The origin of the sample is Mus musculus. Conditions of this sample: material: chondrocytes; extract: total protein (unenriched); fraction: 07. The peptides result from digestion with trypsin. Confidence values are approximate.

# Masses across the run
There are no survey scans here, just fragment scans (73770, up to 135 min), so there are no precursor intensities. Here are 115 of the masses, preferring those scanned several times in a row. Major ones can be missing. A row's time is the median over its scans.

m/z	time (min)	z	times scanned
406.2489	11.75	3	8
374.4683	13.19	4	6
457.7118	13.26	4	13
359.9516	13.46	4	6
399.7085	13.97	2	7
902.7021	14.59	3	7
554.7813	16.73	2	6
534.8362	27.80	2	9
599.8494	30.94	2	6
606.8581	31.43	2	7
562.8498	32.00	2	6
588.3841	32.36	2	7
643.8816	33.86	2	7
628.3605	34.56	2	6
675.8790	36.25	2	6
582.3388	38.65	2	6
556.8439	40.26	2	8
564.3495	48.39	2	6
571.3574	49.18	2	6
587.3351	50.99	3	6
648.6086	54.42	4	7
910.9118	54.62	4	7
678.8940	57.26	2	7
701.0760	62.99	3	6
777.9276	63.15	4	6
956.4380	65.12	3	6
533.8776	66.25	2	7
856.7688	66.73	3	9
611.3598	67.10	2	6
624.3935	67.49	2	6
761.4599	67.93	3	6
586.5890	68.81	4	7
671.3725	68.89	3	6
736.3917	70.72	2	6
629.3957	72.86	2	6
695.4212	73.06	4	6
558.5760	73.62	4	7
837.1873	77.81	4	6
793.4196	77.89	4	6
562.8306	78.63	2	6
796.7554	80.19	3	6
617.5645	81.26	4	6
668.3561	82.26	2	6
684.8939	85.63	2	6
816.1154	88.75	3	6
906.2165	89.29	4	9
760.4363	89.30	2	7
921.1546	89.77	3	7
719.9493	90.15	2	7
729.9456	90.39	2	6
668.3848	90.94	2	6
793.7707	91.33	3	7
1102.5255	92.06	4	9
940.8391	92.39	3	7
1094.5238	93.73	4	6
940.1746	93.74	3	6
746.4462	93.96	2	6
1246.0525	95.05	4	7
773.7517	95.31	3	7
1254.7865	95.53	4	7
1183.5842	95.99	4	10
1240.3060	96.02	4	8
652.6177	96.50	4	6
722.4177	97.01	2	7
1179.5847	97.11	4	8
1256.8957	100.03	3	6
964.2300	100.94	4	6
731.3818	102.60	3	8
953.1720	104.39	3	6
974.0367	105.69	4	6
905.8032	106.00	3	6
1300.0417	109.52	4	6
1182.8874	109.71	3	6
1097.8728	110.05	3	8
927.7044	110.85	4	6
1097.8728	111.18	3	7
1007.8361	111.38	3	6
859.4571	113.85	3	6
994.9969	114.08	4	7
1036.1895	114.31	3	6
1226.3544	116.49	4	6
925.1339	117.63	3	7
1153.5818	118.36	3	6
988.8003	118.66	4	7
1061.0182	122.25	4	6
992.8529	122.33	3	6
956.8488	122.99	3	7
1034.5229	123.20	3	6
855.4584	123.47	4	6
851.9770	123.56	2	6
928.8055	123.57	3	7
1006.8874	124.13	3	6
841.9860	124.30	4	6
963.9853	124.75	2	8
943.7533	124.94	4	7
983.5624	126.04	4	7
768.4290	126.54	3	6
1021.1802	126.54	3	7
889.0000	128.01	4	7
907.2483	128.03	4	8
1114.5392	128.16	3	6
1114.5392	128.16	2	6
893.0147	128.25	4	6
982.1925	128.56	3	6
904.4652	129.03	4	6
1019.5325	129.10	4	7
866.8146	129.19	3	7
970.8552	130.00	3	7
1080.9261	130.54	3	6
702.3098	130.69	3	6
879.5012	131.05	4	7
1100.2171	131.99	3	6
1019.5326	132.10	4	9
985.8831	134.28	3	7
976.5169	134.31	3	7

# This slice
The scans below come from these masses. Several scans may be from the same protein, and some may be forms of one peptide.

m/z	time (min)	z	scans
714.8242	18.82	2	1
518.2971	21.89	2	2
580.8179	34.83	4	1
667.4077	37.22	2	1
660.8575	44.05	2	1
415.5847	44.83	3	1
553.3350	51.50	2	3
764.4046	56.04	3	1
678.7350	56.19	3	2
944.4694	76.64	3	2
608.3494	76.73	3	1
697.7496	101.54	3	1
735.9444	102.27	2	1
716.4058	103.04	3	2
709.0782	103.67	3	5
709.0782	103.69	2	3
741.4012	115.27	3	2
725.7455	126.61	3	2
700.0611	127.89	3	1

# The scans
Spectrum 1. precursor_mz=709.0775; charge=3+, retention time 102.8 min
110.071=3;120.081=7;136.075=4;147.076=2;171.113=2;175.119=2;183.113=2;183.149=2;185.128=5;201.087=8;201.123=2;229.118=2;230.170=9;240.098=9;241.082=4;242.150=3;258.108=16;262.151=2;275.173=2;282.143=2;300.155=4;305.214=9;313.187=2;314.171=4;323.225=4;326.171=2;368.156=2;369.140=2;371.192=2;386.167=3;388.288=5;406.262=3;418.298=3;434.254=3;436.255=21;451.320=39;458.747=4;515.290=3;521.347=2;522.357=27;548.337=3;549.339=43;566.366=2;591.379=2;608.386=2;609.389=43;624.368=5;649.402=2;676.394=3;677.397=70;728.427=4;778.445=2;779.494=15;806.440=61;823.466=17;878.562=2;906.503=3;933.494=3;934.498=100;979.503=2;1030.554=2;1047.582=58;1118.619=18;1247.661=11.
First choice: [TMTpro]-MIQEQLAEVAVSAK[TMTpro] (confident, 99%)
Interpreted peaks: [(934.498, "b_5"), (677.397, "b_3"), (806.440, "b_4"), (1047.582, "b_6"), (609.389, "y_3"), (549.339, "b_2"), (451.320, "y_1"), (522.357, "y_2"), (436.255, "b_1"), (1118.619, "b_7"), (258.108, "int. QE"), (779.494, "y_5"), (1247.661, "b_8"), (305.214, "intact tag"), (240.098, "int. QE-H2O"), (201.087, "int. AE"), (185.128, "int. LA"), (314.171, "int. LAE"), (300.155, "int. AEV"), (906.503, "a_5"), (242.150, "int. IQ"), (386.167, "int. QEQ"), (368.156, "int. QEQ-H2O"), (371.192, "int. IQE"), (591.379, "y_3-H2O"), (171.113, "int. VA"), (878.562, "y_6"), (778.445, "a_4"), (521.347, "a_2"), (201.123, "int. EV-CO"), (282.143, "int. AEV-H2O"), (229.118, "int. EV"), (1030.554, "b_6-NH3"), (649.402, "a_3"), (313.187, "int. QLA")]

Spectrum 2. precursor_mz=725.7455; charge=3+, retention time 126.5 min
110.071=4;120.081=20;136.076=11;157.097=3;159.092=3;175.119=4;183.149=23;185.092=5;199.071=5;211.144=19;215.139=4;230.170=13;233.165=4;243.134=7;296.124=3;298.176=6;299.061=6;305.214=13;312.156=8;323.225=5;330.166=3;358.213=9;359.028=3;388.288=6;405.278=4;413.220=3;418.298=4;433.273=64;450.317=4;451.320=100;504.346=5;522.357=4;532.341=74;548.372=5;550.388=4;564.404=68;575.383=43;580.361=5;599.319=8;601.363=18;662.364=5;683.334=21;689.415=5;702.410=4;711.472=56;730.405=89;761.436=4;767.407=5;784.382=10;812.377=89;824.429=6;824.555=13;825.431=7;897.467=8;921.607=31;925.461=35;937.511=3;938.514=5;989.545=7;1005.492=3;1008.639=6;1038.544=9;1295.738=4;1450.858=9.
First choice: [TMTpro]-QVC[Trioxidation]EIIESPLFLK[TMTpro] (fairly confident, 90%)
Interpreted peaks: [(451.320, "y_1"), (812.377, "b_4"), (532.341, "b_2"), (564.404, "y_2"), (433.273, "b_1"), (711.472, "y_3"), (925.461, "b_5"), (921.607, "y_5"), (183.149, "int. PL-CO"), (683.334, "b_3"), (120.081, "F immonium"), (211.144, "int. PL"), (305.214, "intact tag"), (824.555, "y_4"), (784.382, "a_4"), (1038.544, "b_6"), (358.213, "int. PLF"), (897.467, "a_5"), (312.156, "int. IES-H2O"), (243.134, "int. EI"), (1008.639, "y_6"), (298.176, "int. SPL"), (504.346, "a_2"), (185.092, "int. SP"), (405.278, "a_1"), (215.139, "int. EI-CO"), (157.097, "int. SP-CO"), (330.166, "int. IES")]

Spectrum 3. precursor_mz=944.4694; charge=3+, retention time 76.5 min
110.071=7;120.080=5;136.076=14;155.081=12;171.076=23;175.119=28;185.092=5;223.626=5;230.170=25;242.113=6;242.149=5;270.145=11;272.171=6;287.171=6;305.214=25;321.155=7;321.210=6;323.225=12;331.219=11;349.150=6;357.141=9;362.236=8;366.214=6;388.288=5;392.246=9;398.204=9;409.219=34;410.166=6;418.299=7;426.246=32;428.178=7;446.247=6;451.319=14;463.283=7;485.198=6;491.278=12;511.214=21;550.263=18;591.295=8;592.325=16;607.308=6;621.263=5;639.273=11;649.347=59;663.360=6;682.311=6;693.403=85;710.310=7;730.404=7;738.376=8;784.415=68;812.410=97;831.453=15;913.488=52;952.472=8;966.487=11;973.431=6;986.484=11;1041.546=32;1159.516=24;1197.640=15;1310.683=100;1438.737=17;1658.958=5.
First choice: [TMTpro]-GETGYPGPSGDAGAP[Oxidation]GVQGYPGLPGPR (leaning, 75%)
Interpreted peaks: [(1310.683, "y_13"), (812.410, "b_5"), (693.403, "y_7"), (784.415, "a_5"), (649.347, "b_4"), (913.488, "y_9"), (409.219, "y_4-NH3"), (1041.546, "y_10"), (426.246, "y_4"), (175.119, "y_1"), (305.214, "intact tag"), (171.076, "int. P[Oxidation]G"), (511.214, "int. PGPSGD"), (1438.737, "y_15"), (592.325, "b_3"), (1197.640, "y_12"), (136.076, "Y immonium"), (491.278, "b_2"), (155.081, "int. PG"), (966.487, "b_7"), (270.145, "int. P[Oxidation]GV"), (357.141, "int. PSGD"), (398.204, "int. P[Oxidation]GVQ"), (362.236, "b_1"), (463.283, "a_2"), (428.178, "int. PSGDA"), (349.150, "int. QGY"), (485.198, "int. PSGDAG"), (242.113, "int. GPS"), (272.171, "y_2"), (185.092, "int. PS")]

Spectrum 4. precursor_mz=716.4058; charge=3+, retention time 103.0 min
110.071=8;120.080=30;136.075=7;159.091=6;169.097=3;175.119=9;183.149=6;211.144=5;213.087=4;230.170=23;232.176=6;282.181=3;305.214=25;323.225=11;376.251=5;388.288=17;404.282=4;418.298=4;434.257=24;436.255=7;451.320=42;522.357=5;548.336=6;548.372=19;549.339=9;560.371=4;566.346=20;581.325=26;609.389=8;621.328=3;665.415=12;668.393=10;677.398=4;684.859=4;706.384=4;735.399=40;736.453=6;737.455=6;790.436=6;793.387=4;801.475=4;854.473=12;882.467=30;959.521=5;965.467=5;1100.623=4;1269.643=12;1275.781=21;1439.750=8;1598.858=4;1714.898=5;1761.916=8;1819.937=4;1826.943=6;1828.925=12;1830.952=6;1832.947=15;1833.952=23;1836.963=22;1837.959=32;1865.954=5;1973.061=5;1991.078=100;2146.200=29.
First choice: [TMTpro]-MIQEQLAEVAVSAK[TMTpro] + a sodium ion in place of a proton (+21.982 Da) (site open) (tentative, 40%)
Interpreted peaks: [(451.320, "y_1"), (305.214, "intact tag"), (1269.643, "b_8"), (549.339, "b_2"), (1439.750, "b_10"), (609.389, "y_3"), (436.255, "b_1"), (522.357, "y_2"), (1100.623, "y_8"), (677.398, "b_3"), (1598.858, "y_12")]

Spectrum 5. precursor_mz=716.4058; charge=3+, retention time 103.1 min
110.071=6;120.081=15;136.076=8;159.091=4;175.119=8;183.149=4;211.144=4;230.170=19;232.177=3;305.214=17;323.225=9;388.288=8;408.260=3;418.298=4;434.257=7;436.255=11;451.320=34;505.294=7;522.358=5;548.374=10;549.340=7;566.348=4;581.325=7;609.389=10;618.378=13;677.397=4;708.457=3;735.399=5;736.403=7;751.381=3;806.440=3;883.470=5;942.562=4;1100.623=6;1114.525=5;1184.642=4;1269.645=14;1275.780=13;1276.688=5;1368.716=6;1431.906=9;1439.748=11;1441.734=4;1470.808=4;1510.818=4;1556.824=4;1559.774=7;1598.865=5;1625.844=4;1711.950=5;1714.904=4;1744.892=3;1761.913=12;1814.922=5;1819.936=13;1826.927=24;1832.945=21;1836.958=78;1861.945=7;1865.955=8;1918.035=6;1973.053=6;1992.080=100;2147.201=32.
Against scan 1, this peptide measures about 21.98 Da heavier. The peaks in common include scan 1's b_1, b_2, b_3, b_4, y_1, y_2 and y_3. Moved by the same mass: that scan's b_8 to 1269.645.
First choice: [TMTpro]-MIQEQLAEVAVSAK[TMTpro], carrying a sodium ion in place of a proton (+21.982 Da) at an undetermined site (fairly confident, 90%)
Interpreted peaks: [(451.320, "y_1"), (2147.201, "parent"), (305.214, "intact tag"), (1269.645, "b_8"), (1439.748, "b_10"), (436.255, "b_1"), (609.389, "y_3"), (549.340, "b_2"), (1100.623, "y_8"), (1368.716, "b_9"), (1598.865, "y_12"), (1711.950, "y_13"), (522.358, "y_2"), (677.397, "b_3"), (1625.844, "b_12"), (1470.808, "y_11"), (408.260, "a_1"), (708.457, "y_4"), (806.440, "b_4")]

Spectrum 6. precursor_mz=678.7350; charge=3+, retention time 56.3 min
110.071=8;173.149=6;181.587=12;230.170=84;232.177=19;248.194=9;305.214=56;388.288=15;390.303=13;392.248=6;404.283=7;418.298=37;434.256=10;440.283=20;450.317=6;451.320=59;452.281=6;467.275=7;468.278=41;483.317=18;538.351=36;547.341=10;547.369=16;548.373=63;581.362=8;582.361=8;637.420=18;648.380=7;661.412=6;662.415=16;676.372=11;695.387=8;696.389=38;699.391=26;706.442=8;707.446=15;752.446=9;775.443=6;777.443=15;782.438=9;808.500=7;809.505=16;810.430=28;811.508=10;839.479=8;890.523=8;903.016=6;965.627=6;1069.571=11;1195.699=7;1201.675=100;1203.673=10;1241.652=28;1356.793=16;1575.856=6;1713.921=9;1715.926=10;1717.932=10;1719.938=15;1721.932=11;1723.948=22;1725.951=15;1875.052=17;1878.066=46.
First choice: [TMTpro]-LK[TMTpro]DTESDVSK[TMTpro] (confident, 99%)
Interpreted peaks: [(451.320, "y_1"), (305.214, "intact tag"), (418.298, "b_1"), (538.351, "y_2"), (699.391, "b_7++"), (637.420, "y_3"), (483.317, "b_3++"), (390.303, "a_1"), (1069.571, "y_7"), (752.446, "y_4"), (839.479, "y_5"), (965.627, "b_3")]

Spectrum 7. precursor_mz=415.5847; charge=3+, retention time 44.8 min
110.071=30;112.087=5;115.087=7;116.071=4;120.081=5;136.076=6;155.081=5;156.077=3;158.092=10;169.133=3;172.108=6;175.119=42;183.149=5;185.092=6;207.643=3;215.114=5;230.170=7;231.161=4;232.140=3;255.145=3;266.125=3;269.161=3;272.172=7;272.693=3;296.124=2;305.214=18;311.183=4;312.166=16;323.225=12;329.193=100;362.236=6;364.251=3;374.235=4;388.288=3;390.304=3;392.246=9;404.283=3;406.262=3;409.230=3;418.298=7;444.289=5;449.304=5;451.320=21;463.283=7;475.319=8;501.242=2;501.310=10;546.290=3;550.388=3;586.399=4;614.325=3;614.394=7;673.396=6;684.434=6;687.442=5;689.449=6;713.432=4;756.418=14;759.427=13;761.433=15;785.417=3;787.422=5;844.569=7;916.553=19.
First choice: [TMTpro]-RGILGDPGR (fairly confident, 95%)
Interpreted peaks: [(329.193, "y_3"), (175.119, "y_1"), (916.553, "b_6"), (305.214, "intact tag"), (312.166, "y_3-NH3"), (158.092, "y_1-NH3"), (501.310, "b_2-NH3"), (614.394, "b_3-NH3"), (215.114, "y_2-NH3"), (112.087, "R-NH3 immonium"), (155.081, "int. PG"), (311.183, "y_3-H2O"), (231.161, "b_1++"), (614.325, "y_6"), (232.140, "y_2"), (501.242, "y_5")]

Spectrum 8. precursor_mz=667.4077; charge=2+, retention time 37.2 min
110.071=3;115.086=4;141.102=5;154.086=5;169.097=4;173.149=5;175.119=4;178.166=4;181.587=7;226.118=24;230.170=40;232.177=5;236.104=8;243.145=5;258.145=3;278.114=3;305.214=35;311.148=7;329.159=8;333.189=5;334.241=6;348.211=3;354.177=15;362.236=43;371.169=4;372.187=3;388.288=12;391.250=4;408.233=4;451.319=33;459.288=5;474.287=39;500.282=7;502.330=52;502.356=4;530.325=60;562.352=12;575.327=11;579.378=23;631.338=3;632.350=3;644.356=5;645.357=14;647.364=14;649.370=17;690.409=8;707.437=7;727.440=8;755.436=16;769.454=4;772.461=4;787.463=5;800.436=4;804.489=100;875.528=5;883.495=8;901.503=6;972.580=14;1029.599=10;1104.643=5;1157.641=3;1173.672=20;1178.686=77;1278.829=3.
First choice: [TMTpro]-GPAPQQK[TMTpro] (confident, 99%)
Interpreted peaks: [(804.489, "y_4"), (530.325, "b_3"), (502.330, "a_3"), (362.236, "b_1"), (305.214, "intact tag"), (451.319, "y_1"), (226.118, "int. PQ"), (579.378, "y_2"), (755.436, "b_5"), (354.177, "int. PQQ"), (972.580, "y_6"), (562.352, "y_2-NH3"), (883.495, "b_6"), (727.440, "a_5"), (690.409, "y_3-NH3"), (707.437, "y_3"), (334.241, "a_1"), (875.528, "y_5"), (459.288, "b_2"), (141.102, "int. PA-CO"), (787.463, "y_4-NH3"), (169.097, "int. PA")]

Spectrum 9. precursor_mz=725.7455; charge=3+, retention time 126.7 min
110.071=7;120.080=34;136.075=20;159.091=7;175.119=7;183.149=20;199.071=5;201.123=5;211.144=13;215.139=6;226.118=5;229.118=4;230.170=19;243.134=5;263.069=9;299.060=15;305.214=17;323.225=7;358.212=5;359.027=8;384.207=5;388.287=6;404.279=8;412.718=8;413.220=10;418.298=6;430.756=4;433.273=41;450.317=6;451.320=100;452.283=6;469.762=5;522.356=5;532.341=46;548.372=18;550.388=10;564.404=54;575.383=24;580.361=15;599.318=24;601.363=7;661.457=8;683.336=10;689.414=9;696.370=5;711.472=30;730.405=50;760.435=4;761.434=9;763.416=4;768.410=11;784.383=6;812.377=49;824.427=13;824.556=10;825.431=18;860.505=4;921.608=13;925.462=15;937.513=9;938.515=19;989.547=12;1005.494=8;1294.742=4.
Same precursor as scan 2 and at about the same time. Recurring here: that scan's b_3, b_4, b_5, y_1, y_2, y_3, y_4 and y_5.
First choice: [TMTpro]-QVC[Trioxidation]EIIESPLFLK[TMTpro] (fairly confident, 90%)
Interpreted peaks: [(451.320, "y_1"), (564.404, "y_2"), (812.377, "b_4"), (532.341, "b_2"), (433.273, "b_1"), (120.080, "F immonium"), (711.472, "y_3"), (183.149, "int. PL-CO"), (305.214, "intact tag"), (925.462, "b_5"), (921.608, "y_5"), (211.144, "int. PL"), (824.556, "y_4"), (683.336, "b_3"), (784.383, "a_4"), (215.139, "int. EI-CO"), (243.134, "int. EI"), (358.212, "int. PLF")]

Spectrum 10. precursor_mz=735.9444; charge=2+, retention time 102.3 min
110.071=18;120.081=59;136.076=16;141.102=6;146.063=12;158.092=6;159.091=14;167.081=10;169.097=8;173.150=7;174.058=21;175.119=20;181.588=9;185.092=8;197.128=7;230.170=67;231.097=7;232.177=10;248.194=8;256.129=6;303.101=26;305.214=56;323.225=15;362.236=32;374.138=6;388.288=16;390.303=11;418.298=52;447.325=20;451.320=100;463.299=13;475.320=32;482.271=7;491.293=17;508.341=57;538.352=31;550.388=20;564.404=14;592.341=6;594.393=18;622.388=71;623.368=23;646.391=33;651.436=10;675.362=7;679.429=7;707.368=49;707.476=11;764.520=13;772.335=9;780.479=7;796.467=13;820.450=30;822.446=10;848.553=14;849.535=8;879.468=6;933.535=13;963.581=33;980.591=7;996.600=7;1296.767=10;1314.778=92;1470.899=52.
First choice: [TMTpro]-WTDLLSK[TMTpro] (confident, 99%)
Interpreted peaks: [(451.320, "y_1"), (305.214, "intact tag"), (707.368, "b_3"), (538.352, "y_2"), (820.450, "b_4"), (491.293, "b_1"), (159.091, "W immonium"), (933.535, "b_5"), (463.299, "a_1"), (764.520, "y_4"), (651.436, "y_3"), (980.591, "y_6"), (592.341, "b_2")]

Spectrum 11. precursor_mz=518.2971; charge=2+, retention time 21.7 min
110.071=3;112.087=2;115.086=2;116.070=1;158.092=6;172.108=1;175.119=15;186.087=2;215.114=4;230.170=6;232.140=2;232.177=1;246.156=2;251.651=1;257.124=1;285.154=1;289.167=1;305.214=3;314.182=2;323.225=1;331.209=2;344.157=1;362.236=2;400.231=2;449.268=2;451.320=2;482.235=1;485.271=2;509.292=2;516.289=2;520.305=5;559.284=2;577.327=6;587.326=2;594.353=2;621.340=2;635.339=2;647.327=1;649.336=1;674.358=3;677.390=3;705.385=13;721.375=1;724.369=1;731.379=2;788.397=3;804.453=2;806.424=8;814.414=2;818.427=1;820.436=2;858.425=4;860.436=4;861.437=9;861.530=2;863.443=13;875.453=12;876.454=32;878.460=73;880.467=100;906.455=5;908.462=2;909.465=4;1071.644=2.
First choice: [TMTpro]-GSAGQVGR (confident, 99%)
Interpreted peaks: [(175.119, "y_1"), (705.385, "b_5"), (158.092, "y_1-NH3"), (577.327, "b_4"), (520.305, "b_3"), (215.114, "y_2-NH3"), (305.214, "intact tag"), (677.390, "a_5"), (674.358, "y_7"), (112.087, "R-NH3 immonium"), (314.182, "y_3-NH3"), (232.140, "y_2"), (449.268, "b_2"), (362.236, "b_1"), (804.453, "b_6"), (587.326, "y_6"), (516.289, "y_5"), (331.209, "y_3"), (509.292, "parent-H2O++")]

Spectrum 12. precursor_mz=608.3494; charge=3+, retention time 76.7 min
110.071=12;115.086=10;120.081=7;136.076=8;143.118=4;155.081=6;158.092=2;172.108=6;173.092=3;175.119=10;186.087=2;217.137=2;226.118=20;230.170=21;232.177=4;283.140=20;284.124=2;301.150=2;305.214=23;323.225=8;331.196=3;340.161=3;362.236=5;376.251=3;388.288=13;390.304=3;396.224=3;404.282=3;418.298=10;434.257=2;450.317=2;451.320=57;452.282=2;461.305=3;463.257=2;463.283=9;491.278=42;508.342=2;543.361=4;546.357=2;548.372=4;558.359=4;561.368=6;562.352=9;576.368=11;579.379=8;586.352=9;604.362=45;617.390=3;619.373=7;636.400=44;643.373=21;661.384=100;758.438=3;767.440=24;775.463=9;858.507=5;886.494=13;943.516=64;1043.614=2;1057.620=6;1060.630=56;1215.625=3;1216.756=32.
First choice: [TMTpro]-GEIGPQGIMGQK[TMTpro] (confident, 99%)
Interpreted peaks: [(661.384, "b_4"), (943.516, "b_7"), (451.320, "y_1"), (604.362, "b_3"), (636.400, "y_3"), (491.278, "b_2"), (767.440, "y_4"), (305.214, "intact tag"), (643.373, "b_4-H2O"), (226.118, "int. PQ"), (283.140, "int. GPQ"), (886.494, "b_6"), (576.368, "a_3"), (562.352, "y_2-NH3"), (586.352, "b_3-H2O"), (463.283, "a_2"), (579.379, "y_2"), (619.373, "y_3-NH3"), (155.081, "int. GP"), (561.368, "y_2-H2O"), (362.236, "b_1"), (758.438, "b_5"), (340.161, "int. GPQG"), (396.224, "int. IGPQ"), (158.092, "int. QG-CO"), (186.087, "int. QG")]

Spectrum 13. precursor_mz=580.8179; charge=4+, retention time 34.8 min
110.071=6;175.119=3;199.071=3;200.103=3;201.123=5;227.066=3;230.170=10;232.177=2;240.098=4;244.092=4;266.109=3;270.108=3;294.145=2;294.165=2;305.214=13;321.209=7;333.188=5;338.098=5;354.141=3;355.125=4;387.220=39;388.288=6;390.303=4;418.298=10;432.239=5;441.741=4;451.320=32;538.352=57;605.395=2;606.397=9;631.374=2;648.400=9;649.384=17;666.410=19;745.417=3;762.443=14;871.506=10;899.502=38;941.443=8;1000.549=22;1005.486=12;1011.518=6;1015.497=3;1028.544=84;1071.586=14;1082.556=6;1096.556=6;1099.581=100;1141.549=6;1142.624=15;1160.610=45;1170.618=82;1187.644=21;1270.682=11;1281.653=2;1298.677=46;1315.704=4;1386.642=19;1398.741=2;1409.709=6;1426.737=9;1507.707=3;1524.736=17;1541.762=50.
First choice: [TMTpro]-RTAEHEAAQQDLQSK[TMTpro] (confident, 99%)
Interpreted peaks: [(1099.581, "b_7"), (1028.544, "b_6"), (1170.618, "b_8"), (538.352, "y_2"), (1541.762, "b_11"), (1298.677, "b_9"), (899.502, "b_5"), (451.320, "y_1"), (1000.549, "a_6"), (666.410, "y_3"), (649.384, "y_3-NH3"), (1524.736, "b_11-NH3"), (1142.624, "a_8"), (1071.586, "a_7"), (762.443, "b_4"), (305.214, "intact tag"), (1270.682, "a_9"), (871.506, "a_5"), (648.400, "y_3-H2O"), (1426.737, "b_10"), (1409.709, "b_10-NH3"), (1011.518, "b_6-NH3"), (110.071, "H immonium"), (1082.556, "b_7-NH3"), (244.092, "int. QD"), (441.741, "b_5-NH3++"), (745.417, "b_4-NH3"), (200.103, "int. AQ"), (1281.653, "b_9-NH3"), (1398.741, "a_10")]

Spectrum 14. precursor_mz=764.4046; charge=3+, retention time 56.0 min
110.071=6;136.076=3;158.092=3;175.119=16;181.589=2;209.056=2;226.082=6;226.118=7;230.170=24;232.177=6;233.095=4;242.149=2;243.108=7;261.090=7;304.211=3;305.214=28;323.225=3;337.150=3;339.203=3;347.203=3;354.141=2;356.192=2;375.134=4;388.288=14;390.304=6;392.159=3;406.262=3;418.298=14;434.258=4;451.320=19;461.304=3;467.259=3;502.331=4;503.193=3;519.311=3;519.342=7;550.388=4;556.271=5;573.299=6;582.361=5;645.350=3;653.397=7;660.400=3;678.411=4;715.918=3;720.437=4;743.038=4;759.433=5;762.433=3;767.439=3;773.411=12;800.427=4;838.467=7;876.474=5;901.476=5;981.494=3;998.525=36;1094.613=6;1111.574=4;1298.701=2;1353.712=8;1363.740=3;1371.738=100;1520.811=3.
First choice: MENQLSASK[TMTpro]PTGGLPETAR (confident, 99%)
Interpreted peaks: [(998.525, "y_10"), (305.214, "intact tag"), (175.119, "y_1"), (838.467, "y_14++"), (261.090, "b_2"), (573.299, "y_5"), (901.476, "y_9"), (556.271, "y_5-NH3"), (759.433, "y_12++"), (800.427, "y_8"), (233.095, "a_2"), (375.134, "b_3"), (678.411, "int. SASK[TMTpro]"), (158.092, "y_1-NH3"), (503.193, "b_4"), (715.918, "y_11++"), (981.494, "y_10-NH3"), (347.203, "y_3"), (356.192, "int. NQL")]

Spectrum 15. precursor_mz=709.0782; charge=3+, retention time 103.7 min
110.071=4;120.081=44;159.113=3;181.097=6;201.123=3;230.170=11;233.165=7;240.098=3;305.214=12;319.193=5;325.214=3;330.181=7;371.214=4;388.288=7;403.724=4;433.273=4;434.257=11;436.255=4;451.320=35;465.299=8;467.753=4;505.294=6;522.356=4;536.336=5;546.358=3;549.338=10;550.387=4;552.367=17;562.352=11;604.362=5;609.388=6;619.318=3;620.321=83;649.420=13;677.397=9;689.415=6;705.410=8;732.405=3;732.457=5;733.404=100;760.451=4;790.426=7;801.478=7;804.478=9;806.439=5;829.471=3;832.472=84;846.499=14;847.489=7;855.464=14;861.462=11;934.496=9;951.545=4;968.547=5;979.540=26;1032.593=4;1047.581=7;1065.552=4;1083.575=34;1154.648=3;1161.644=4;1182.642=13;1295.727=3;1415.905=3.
The same precursor as scan 1. Recurring here: that scan's b_2, b_3, b_4, b_5, b_6, y_1, y_2 and y_3.
First choice: [TMTpro]-MIQEQLAEVAVSAK[TMTpro] (fairly confident, 90%)
Interpreted peaks: [(451.320, "y_1"), (305.214, "intact tag"), (549.338, "b_2"), (934.496, "b_5"), (677.397, "b_3"), (1047.581, "b_6"), (609.388, "y_3"), (806.439, "b_4"), (522.356, "y_2"), (436.255, "b_1")]

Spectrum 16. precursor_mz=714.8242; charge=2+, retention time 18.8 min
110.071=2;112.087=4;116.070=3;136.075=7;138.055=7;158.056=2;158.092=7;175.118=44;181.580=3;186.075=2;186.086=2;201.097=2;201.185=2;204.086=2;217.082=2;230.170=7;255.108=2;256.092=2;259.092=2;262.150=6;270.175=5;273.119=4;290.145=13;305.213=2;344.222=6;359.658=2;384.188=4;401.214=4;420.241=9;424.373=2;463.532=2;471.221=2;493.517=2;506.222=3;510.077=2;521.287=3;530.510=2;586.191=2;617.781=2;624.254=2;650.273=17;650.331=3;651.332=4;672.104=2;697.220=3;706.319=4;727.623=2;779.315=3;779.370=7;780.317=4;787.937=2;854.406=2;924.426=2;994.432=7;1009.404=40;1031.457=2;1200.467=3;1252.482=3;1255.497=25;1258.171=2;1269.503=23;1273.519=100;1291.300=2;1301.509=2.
First choice: [TMTpro]-DTEEGSSEDR (confident, 99%)
Interpreted peaks: [(175.118, "y_1"), (1009.404, "y_9"), (650.273, "y_6"), (290.145, "y_2"), (420.241, "b_1"), (779.370, "b_4"), (158.092, "y_1-NH3"), (273.119, "y_2-NH3"), (112.087, "R-NH3 immonium"), (650.331, "b_3"), (779.315, "y_7"), (506.222, "y_4"), (521.287, "b_2"), (305.213, "intact tag")]

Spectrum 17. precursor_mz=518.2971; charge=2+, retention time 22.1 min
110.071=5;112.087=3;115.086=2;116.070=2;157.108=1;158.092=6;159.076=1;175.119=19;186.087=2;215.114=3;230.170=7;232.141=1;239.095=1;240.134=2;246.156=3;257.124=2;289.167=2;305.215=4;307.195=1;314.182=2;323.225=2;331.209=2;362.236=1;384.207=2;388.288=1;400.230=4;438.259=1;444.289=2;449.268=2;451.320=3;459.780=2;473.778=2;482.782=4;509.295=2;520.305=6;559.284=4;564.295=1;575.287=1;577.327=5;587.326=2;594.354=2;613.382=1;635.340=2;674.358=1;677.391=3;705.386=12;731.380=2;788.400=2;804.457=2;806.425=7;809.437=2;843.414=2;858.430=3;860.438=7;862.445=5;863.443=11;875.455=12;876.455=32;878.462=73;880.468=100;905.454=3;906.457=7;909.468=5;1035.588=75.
The same precursor as scan 11 and at about the same time. Shared peaks include that scan's b_4, b_5, b_6, y_1, y_2, y_3, y_6 and y_7.
First choice: [TMTpro]-GSAGQVGR (fairly confident, 90%)
Interpreted peaks: [(1035.588, "parent"), (175.119, "y_1"), (705.386, "b_5"), (520.305, "b_3"), (158.092, "y_1-NH3"), (577.327, "b_4"), (305.215, "intact tag"), (215.114, "y_2-NH3"), (112.087, "R-NH3 immonium"), (677.391, "a_5"), (449.268, "b_2"), (509.295, "parent-H2O++"), (804.457, "b_6"), (587.326, "y_6"), (331.209, "y_3"), (314.182, "y_3-NH3"), (674.358, "y_7"), (157.108, "y_1-H2O"), (232.141, "y_2"), (362.236, "b_1")]

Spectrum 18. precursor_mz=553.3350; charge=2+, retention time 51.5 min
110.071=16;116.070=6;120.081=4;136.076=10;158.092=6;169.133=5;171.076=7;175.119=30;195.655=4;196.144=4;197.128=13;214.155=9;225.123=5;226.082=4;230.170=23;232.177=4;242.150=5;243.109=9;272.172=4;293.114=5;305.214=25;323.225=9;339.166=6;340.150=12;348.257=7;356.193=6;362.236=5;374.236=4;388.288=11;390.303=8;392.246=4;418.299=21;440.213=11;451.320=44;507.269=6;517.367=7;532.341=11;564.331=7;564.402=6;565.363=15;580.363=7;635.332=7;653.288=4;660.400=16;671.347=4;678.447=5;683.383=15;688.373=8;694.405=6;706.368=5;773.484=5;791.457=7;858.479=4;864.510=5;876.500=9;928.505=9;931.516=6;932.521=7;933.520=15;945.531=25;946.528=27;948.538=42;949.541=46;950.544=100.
First choice: [TMTpro]-INQLSAR (fairly confident, 90%)
Interpreted peaks: [(175.119, "y_1"), (305.214, "intact tag"), (418.299, "b_1"), (660.400, "b_3"), (532.341, "b_2"), (390.303, "a_1"), (688.373, "y_6"), (158.092, "y_1-NH3"), (773.484, "b_4"), (671.347, "y_6-NH3")]

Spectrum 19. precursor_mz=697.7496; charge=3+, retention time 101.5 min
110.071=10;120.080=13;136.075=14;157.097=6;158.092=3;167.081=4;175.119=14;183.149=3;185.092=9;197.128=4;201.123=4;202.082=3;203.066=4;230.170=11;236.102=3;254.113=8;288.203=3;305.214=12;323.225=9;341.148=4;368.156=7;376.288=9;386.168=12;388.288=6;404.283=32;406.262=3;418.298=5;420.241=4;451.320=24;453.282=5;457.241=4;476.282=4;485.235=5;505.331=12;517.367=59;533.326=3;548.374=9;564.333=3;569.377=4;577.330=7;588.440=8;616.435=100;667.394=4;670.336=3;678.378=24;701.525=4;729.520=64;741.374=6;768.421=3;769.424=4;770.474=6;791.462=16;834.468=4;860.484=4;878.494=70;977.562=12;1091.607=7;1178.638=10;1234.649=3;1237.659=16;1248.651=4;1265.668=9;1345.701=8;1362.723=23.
First choice: [TMTpro]-VLVIPSSNVSITTSTIR (confident, 99%)
Interpreted peaks: [(616.435, "b_3"), (878.494, "y_8"), (729.520, "b_4"), (517.367, "b_2"), (404.283, "b_1"), (678.378, "y_6"), (1362.723, "y_13"), (791.462, "y_7"), (175.119, "y_1"), (305.214, "intact tag"), (386.168, "int. PSSN"), (977.562, "y_9"), (1178.638, "y_11"), (1265.668, "y_12"), (185.092, "int. PS"), (376.288, "a_1"), (1345.701, "y_13-NH3"), (588.440, "a_3"), (577.330, "y_5"), (1091.607, "y_10"), (157.097, "int. PS-CO"), (485.235, "int. PSSNV"), (1248.651, "y_12-NH3"), (167.081, "int. PS-H2O"), (476.282, "y_4"), (701.525, "a_4"), (860.484, "y_8-H2O"), (201.123, "int. SI"), (202.082, "int. SN"), (158.092, "y_1-NH3"), (288.203, "y_2")]

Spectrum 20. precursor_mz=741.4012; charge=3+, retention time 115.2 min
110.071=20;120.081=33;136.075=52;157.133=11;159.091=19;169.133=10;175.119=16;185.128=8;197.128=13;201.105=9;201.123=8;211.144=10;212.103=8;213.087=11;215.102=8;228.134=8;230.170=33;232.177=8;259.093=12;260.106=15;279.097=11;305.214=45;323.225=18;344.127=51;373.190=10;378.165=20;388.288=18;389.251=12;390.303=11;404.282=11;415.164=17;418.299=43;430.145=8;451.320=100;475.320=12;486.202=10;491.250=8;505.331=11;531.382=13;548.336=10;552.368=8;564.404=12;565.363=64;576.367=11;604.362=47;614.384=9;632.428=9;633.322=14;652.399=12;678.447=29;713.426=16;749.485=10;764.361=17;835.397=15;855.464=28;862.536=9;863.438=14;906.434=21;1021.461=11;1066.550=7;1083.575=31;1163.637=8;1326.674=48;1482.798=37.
First choice: VDYIMQLPVPMDAALNK[TMTpro] (confident, 99%)
Interpreted peaks: [(451.320, "y_1"), (565.363, "y_2"), (136.075, "Y immonium"), (344.127, "int. PMD"), (305.214, "intact tag"), (678.447, "y_3"), (378.165, "b_3"), (415.164, "int. PMDA"), (863.438, "b_7"), (373.190, "int. IMQ"), (486.202, "int. PMDAA"), (749.485, "y_4"), (548.336, "y_2-NH3"), (215.102, "b_2"), (1163.637, "y_8"), (491.250, "b_4")]

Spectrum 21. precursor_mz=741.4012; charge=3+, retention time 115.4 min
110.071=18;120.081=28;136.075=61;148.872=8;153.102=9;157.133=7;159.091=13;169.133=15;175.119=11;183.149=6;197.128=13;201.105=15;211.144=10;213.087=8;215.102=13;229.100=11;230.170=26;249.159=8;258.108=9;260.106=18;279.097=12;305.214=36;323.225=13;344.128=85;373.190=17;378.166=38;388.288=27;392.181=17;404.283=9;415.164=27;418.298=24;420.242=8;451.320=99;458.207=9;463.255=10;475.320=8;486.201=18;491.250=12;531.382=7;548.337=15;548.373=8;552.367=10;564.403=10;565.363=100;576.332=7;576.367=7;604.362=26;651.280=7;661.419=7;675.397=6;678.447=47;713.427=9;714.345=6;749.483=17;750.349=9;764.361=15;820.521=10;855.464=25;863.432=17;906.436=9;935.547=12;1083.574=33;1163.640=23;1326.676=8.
The same precursor as scan 20 and at about the same time. Shared peaks include scan 20's b_3, b_4, b_7, y_1, y_2, y_3, y_4 and y_8.
First choice: VDYIMQLPVPMDAALNK[TMTpro] (confident, 99%)
Interpreted peaks: [(565.363, "y_2"), (451.320, "y_1"), (344.128, "int. PMD"), (136.075, "Y immonium"), (678.447, "y_3"), (378.166, "b_3"), (305.214, "intact tag"), (415.164, "int. PMDA"), (1163.640, "y_8"), (486.201, "int. PMDAA"), (749.483, "y_4"), (863.432, "b_7"), (373.190, "int. IMQ"), (392.181, "int. DYI"), (548.337, "y_2-NH3"), (215.102, "b_2"), (491.250, "b_4"), (935.547, "y_6"), (463.255, "a_4"), (820.521, "y_5"), (750.349, "b_6"), (258.108, "int. DAA"), (661.419, "y_3-NH3")]

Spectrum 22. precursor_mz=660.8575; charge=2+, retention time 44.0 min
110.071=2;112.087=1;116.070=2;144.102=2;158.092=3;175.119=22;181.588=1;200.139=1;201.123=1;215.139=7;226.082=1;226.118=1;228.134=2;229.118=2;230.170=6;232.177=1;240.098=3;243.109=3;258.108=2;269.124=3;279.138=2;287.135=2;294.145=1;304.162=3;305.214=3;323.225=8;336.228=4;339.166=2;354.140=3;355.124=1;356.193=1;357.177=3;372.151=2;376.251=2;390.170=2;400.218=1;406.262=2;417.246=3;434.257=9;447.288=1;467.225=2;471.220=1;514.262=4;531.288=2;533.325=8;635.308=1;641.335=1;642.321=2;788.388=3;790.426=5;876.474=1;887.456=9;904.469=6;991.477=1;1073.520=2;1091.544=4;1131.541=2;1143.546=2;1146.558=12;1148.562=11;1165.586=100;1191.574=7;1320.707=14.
First choice: [TMTpro]-EVEQNLER (confident, 99%)
Interpreted peaks: [(175.119, "y_1"), (1320.707, "parent"), (434.257, "b_1"), (887.456, "y_7"), (533.325, "b_2"), (904.469, "b_5"), (790.426, "b_4"), (514.262, "y_4-NH3"), (417.246, "y_3"), (357.177, "int. VEQ"), (158.092, "y_1-NH3"), (305.214, "intact tag"), (788.388, "y_6"), (354.140, "int. EQN-H2O"), (304.162, "y_2"), (531.288, "y_4"), (642.321, "y_5-NH3"), (287.135, "y_2-NH3"), (339.166, "int. VEQ-H2O"), (406.262, "a_1"), (372.151, "int. EQN"), (641.335, "y_5-H2O"), (356.193, "int. QNL"), (112.087, "R-NH3 immonium"), (876.474, "a_5"), (400.218, "y_3-NH3"), (471.220, "int. VEQN")]

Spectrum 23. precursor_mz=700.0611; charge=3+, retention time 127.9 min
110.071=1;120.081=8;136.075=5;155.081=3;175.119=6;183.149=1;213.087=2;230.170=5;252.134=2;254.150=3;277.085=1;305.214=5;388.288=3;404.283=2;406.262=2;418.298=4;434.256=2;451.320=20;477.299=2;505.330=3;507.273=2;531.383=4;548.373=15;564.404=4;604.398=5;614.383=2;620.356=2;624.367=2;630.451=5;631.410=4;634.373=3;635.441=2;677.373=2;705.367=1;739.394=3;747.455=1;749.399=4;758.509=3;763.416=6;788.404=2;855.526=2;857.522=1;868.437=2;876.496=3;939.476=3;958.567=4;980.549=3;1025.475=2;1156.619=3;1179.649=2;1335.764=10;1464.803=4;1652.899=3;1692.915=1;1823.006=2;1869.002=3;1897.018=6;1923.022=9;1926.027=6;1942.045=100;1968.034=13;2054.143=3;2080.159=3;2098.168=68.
First choice: [TMTpro]-TVEELLETGLIQVATR plus a sodium ion in place of a proton (+21.982 Da), site not determined (tentative, 40%)
Interpreted peaks: [(2098.168, "parent"), (1335.764, "y_12"), (763.416, "b_4"), (175.119, "y_1"), (305.214, "intact tag"), (958.567, "y_9"), (1464.803, "y_13"), (876.496, "b_5"), (1652.899, "b_12"), (634.373, "b_3"), (505.330, "b_2"), (1823.006, "b_14"), (406.262, "b_1"), (1692.915, "y_15"), (857.522, "y_8")]

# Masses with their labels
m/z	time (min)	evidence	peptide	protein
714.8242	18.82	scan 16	[TMTpro]-DTEEGSSEDR	Macf1
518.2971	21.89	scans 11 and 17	[TMTpro]-GSAGQVGR	Col9a2
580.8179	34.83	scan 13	[TMTpro]-RTAEHEAAQQDLQSK[TMTpro]	Ktn1
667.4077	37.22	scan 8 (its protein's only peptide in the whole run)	[TMTpro]-GPAPQQK[TMTpro]	Ccna2 (rests on one peptide)
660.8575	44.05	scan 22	[TMTpro]-EVEQNLER	Macf1
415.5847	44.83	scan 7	[TMTpro]-RGILGDPGR	Col9a2
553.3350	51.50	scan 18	[TMTpro]-INQLSAR	Macf1
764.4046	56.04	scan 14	MENQLSASK[TMTpro]PTGGLPETAR	Macf1
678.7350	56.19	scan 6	[TMTpro]-LK[TMTpro]DTESDVSK[TMTpro]	Ktn1
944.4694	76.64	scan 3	[TMTpro]-GETGYPGPSGDAGAP[Oxidation]GVQGYPGLPGPR (uncertain)	a variant or close relative of Col9a2, if the peptide is right
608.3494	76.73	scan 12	[TMTpro]-GEIGPQGIMGQK[TMTpro]	Col9a2
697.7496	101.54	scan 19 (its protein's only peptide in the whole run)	[TMTpro]-VLVIPSSNVSITTSTIR	Fam8a1 (rests on one peptide)
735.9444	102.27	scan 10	[TMTpro]-WTDLLSK[TMTpro]	Macf1
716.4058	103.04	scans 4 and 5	[TMTpro]-MIQEQLAEVAVSAK[TMTpro] plus a sodium ion in place of a proton (+21.982 Da), site not determined	Col9a2
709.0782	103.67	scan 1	[TMTpro]-MIQEQLAEVAVSAK[TMTpro]	Col9a2
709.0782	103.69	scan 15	[TMTpro]-MIQEQLAEVAVSAK[TMTpro]	Col9a2
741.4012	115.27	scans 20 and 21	VDYIMQLPVPMDAALNK[TMTpro]	Usp5
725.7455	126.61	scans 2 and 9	[TMTpro]-QVC[Trioxidation]EIIESPLFLK[TMTpro]	Cops6
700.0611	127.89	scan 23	[TMTpro]-TVEELLETGLIQVATR + a sodium ion in place of a proton (+21.982 Da) (site open) (only a guess)	Ktn1, if the peptide is right

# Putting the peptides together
- Scans 1, 5, 7, 11, 12, 15 and 17: 4 peptides of Collagen alpha-2(IX) chain (Col9a2, Q07643). These scans cover residues 197-205, 318-325, 375-386 and 531-544 of its 688 residues. Scans 3 and 4 may belong here too.
- Scans 6 and 13: 2 peptides of Kinectin (Ktn1, Q61595). These scans cover residues 510-524 and 929-938 of its 1327 residues. Scan 23 may belong here too.
- Scans 10, 14, 16, 18 and 22: 5 peptides of Microtubule-actin cross-linking factor 1, isoforms 1/2/3/4 (Macf1, Q9QXZ0). These scans cover residues 3215-3224, 4092-4099, 5393-5399, 6307-6325 and 6945-6951 of its 7354 residues.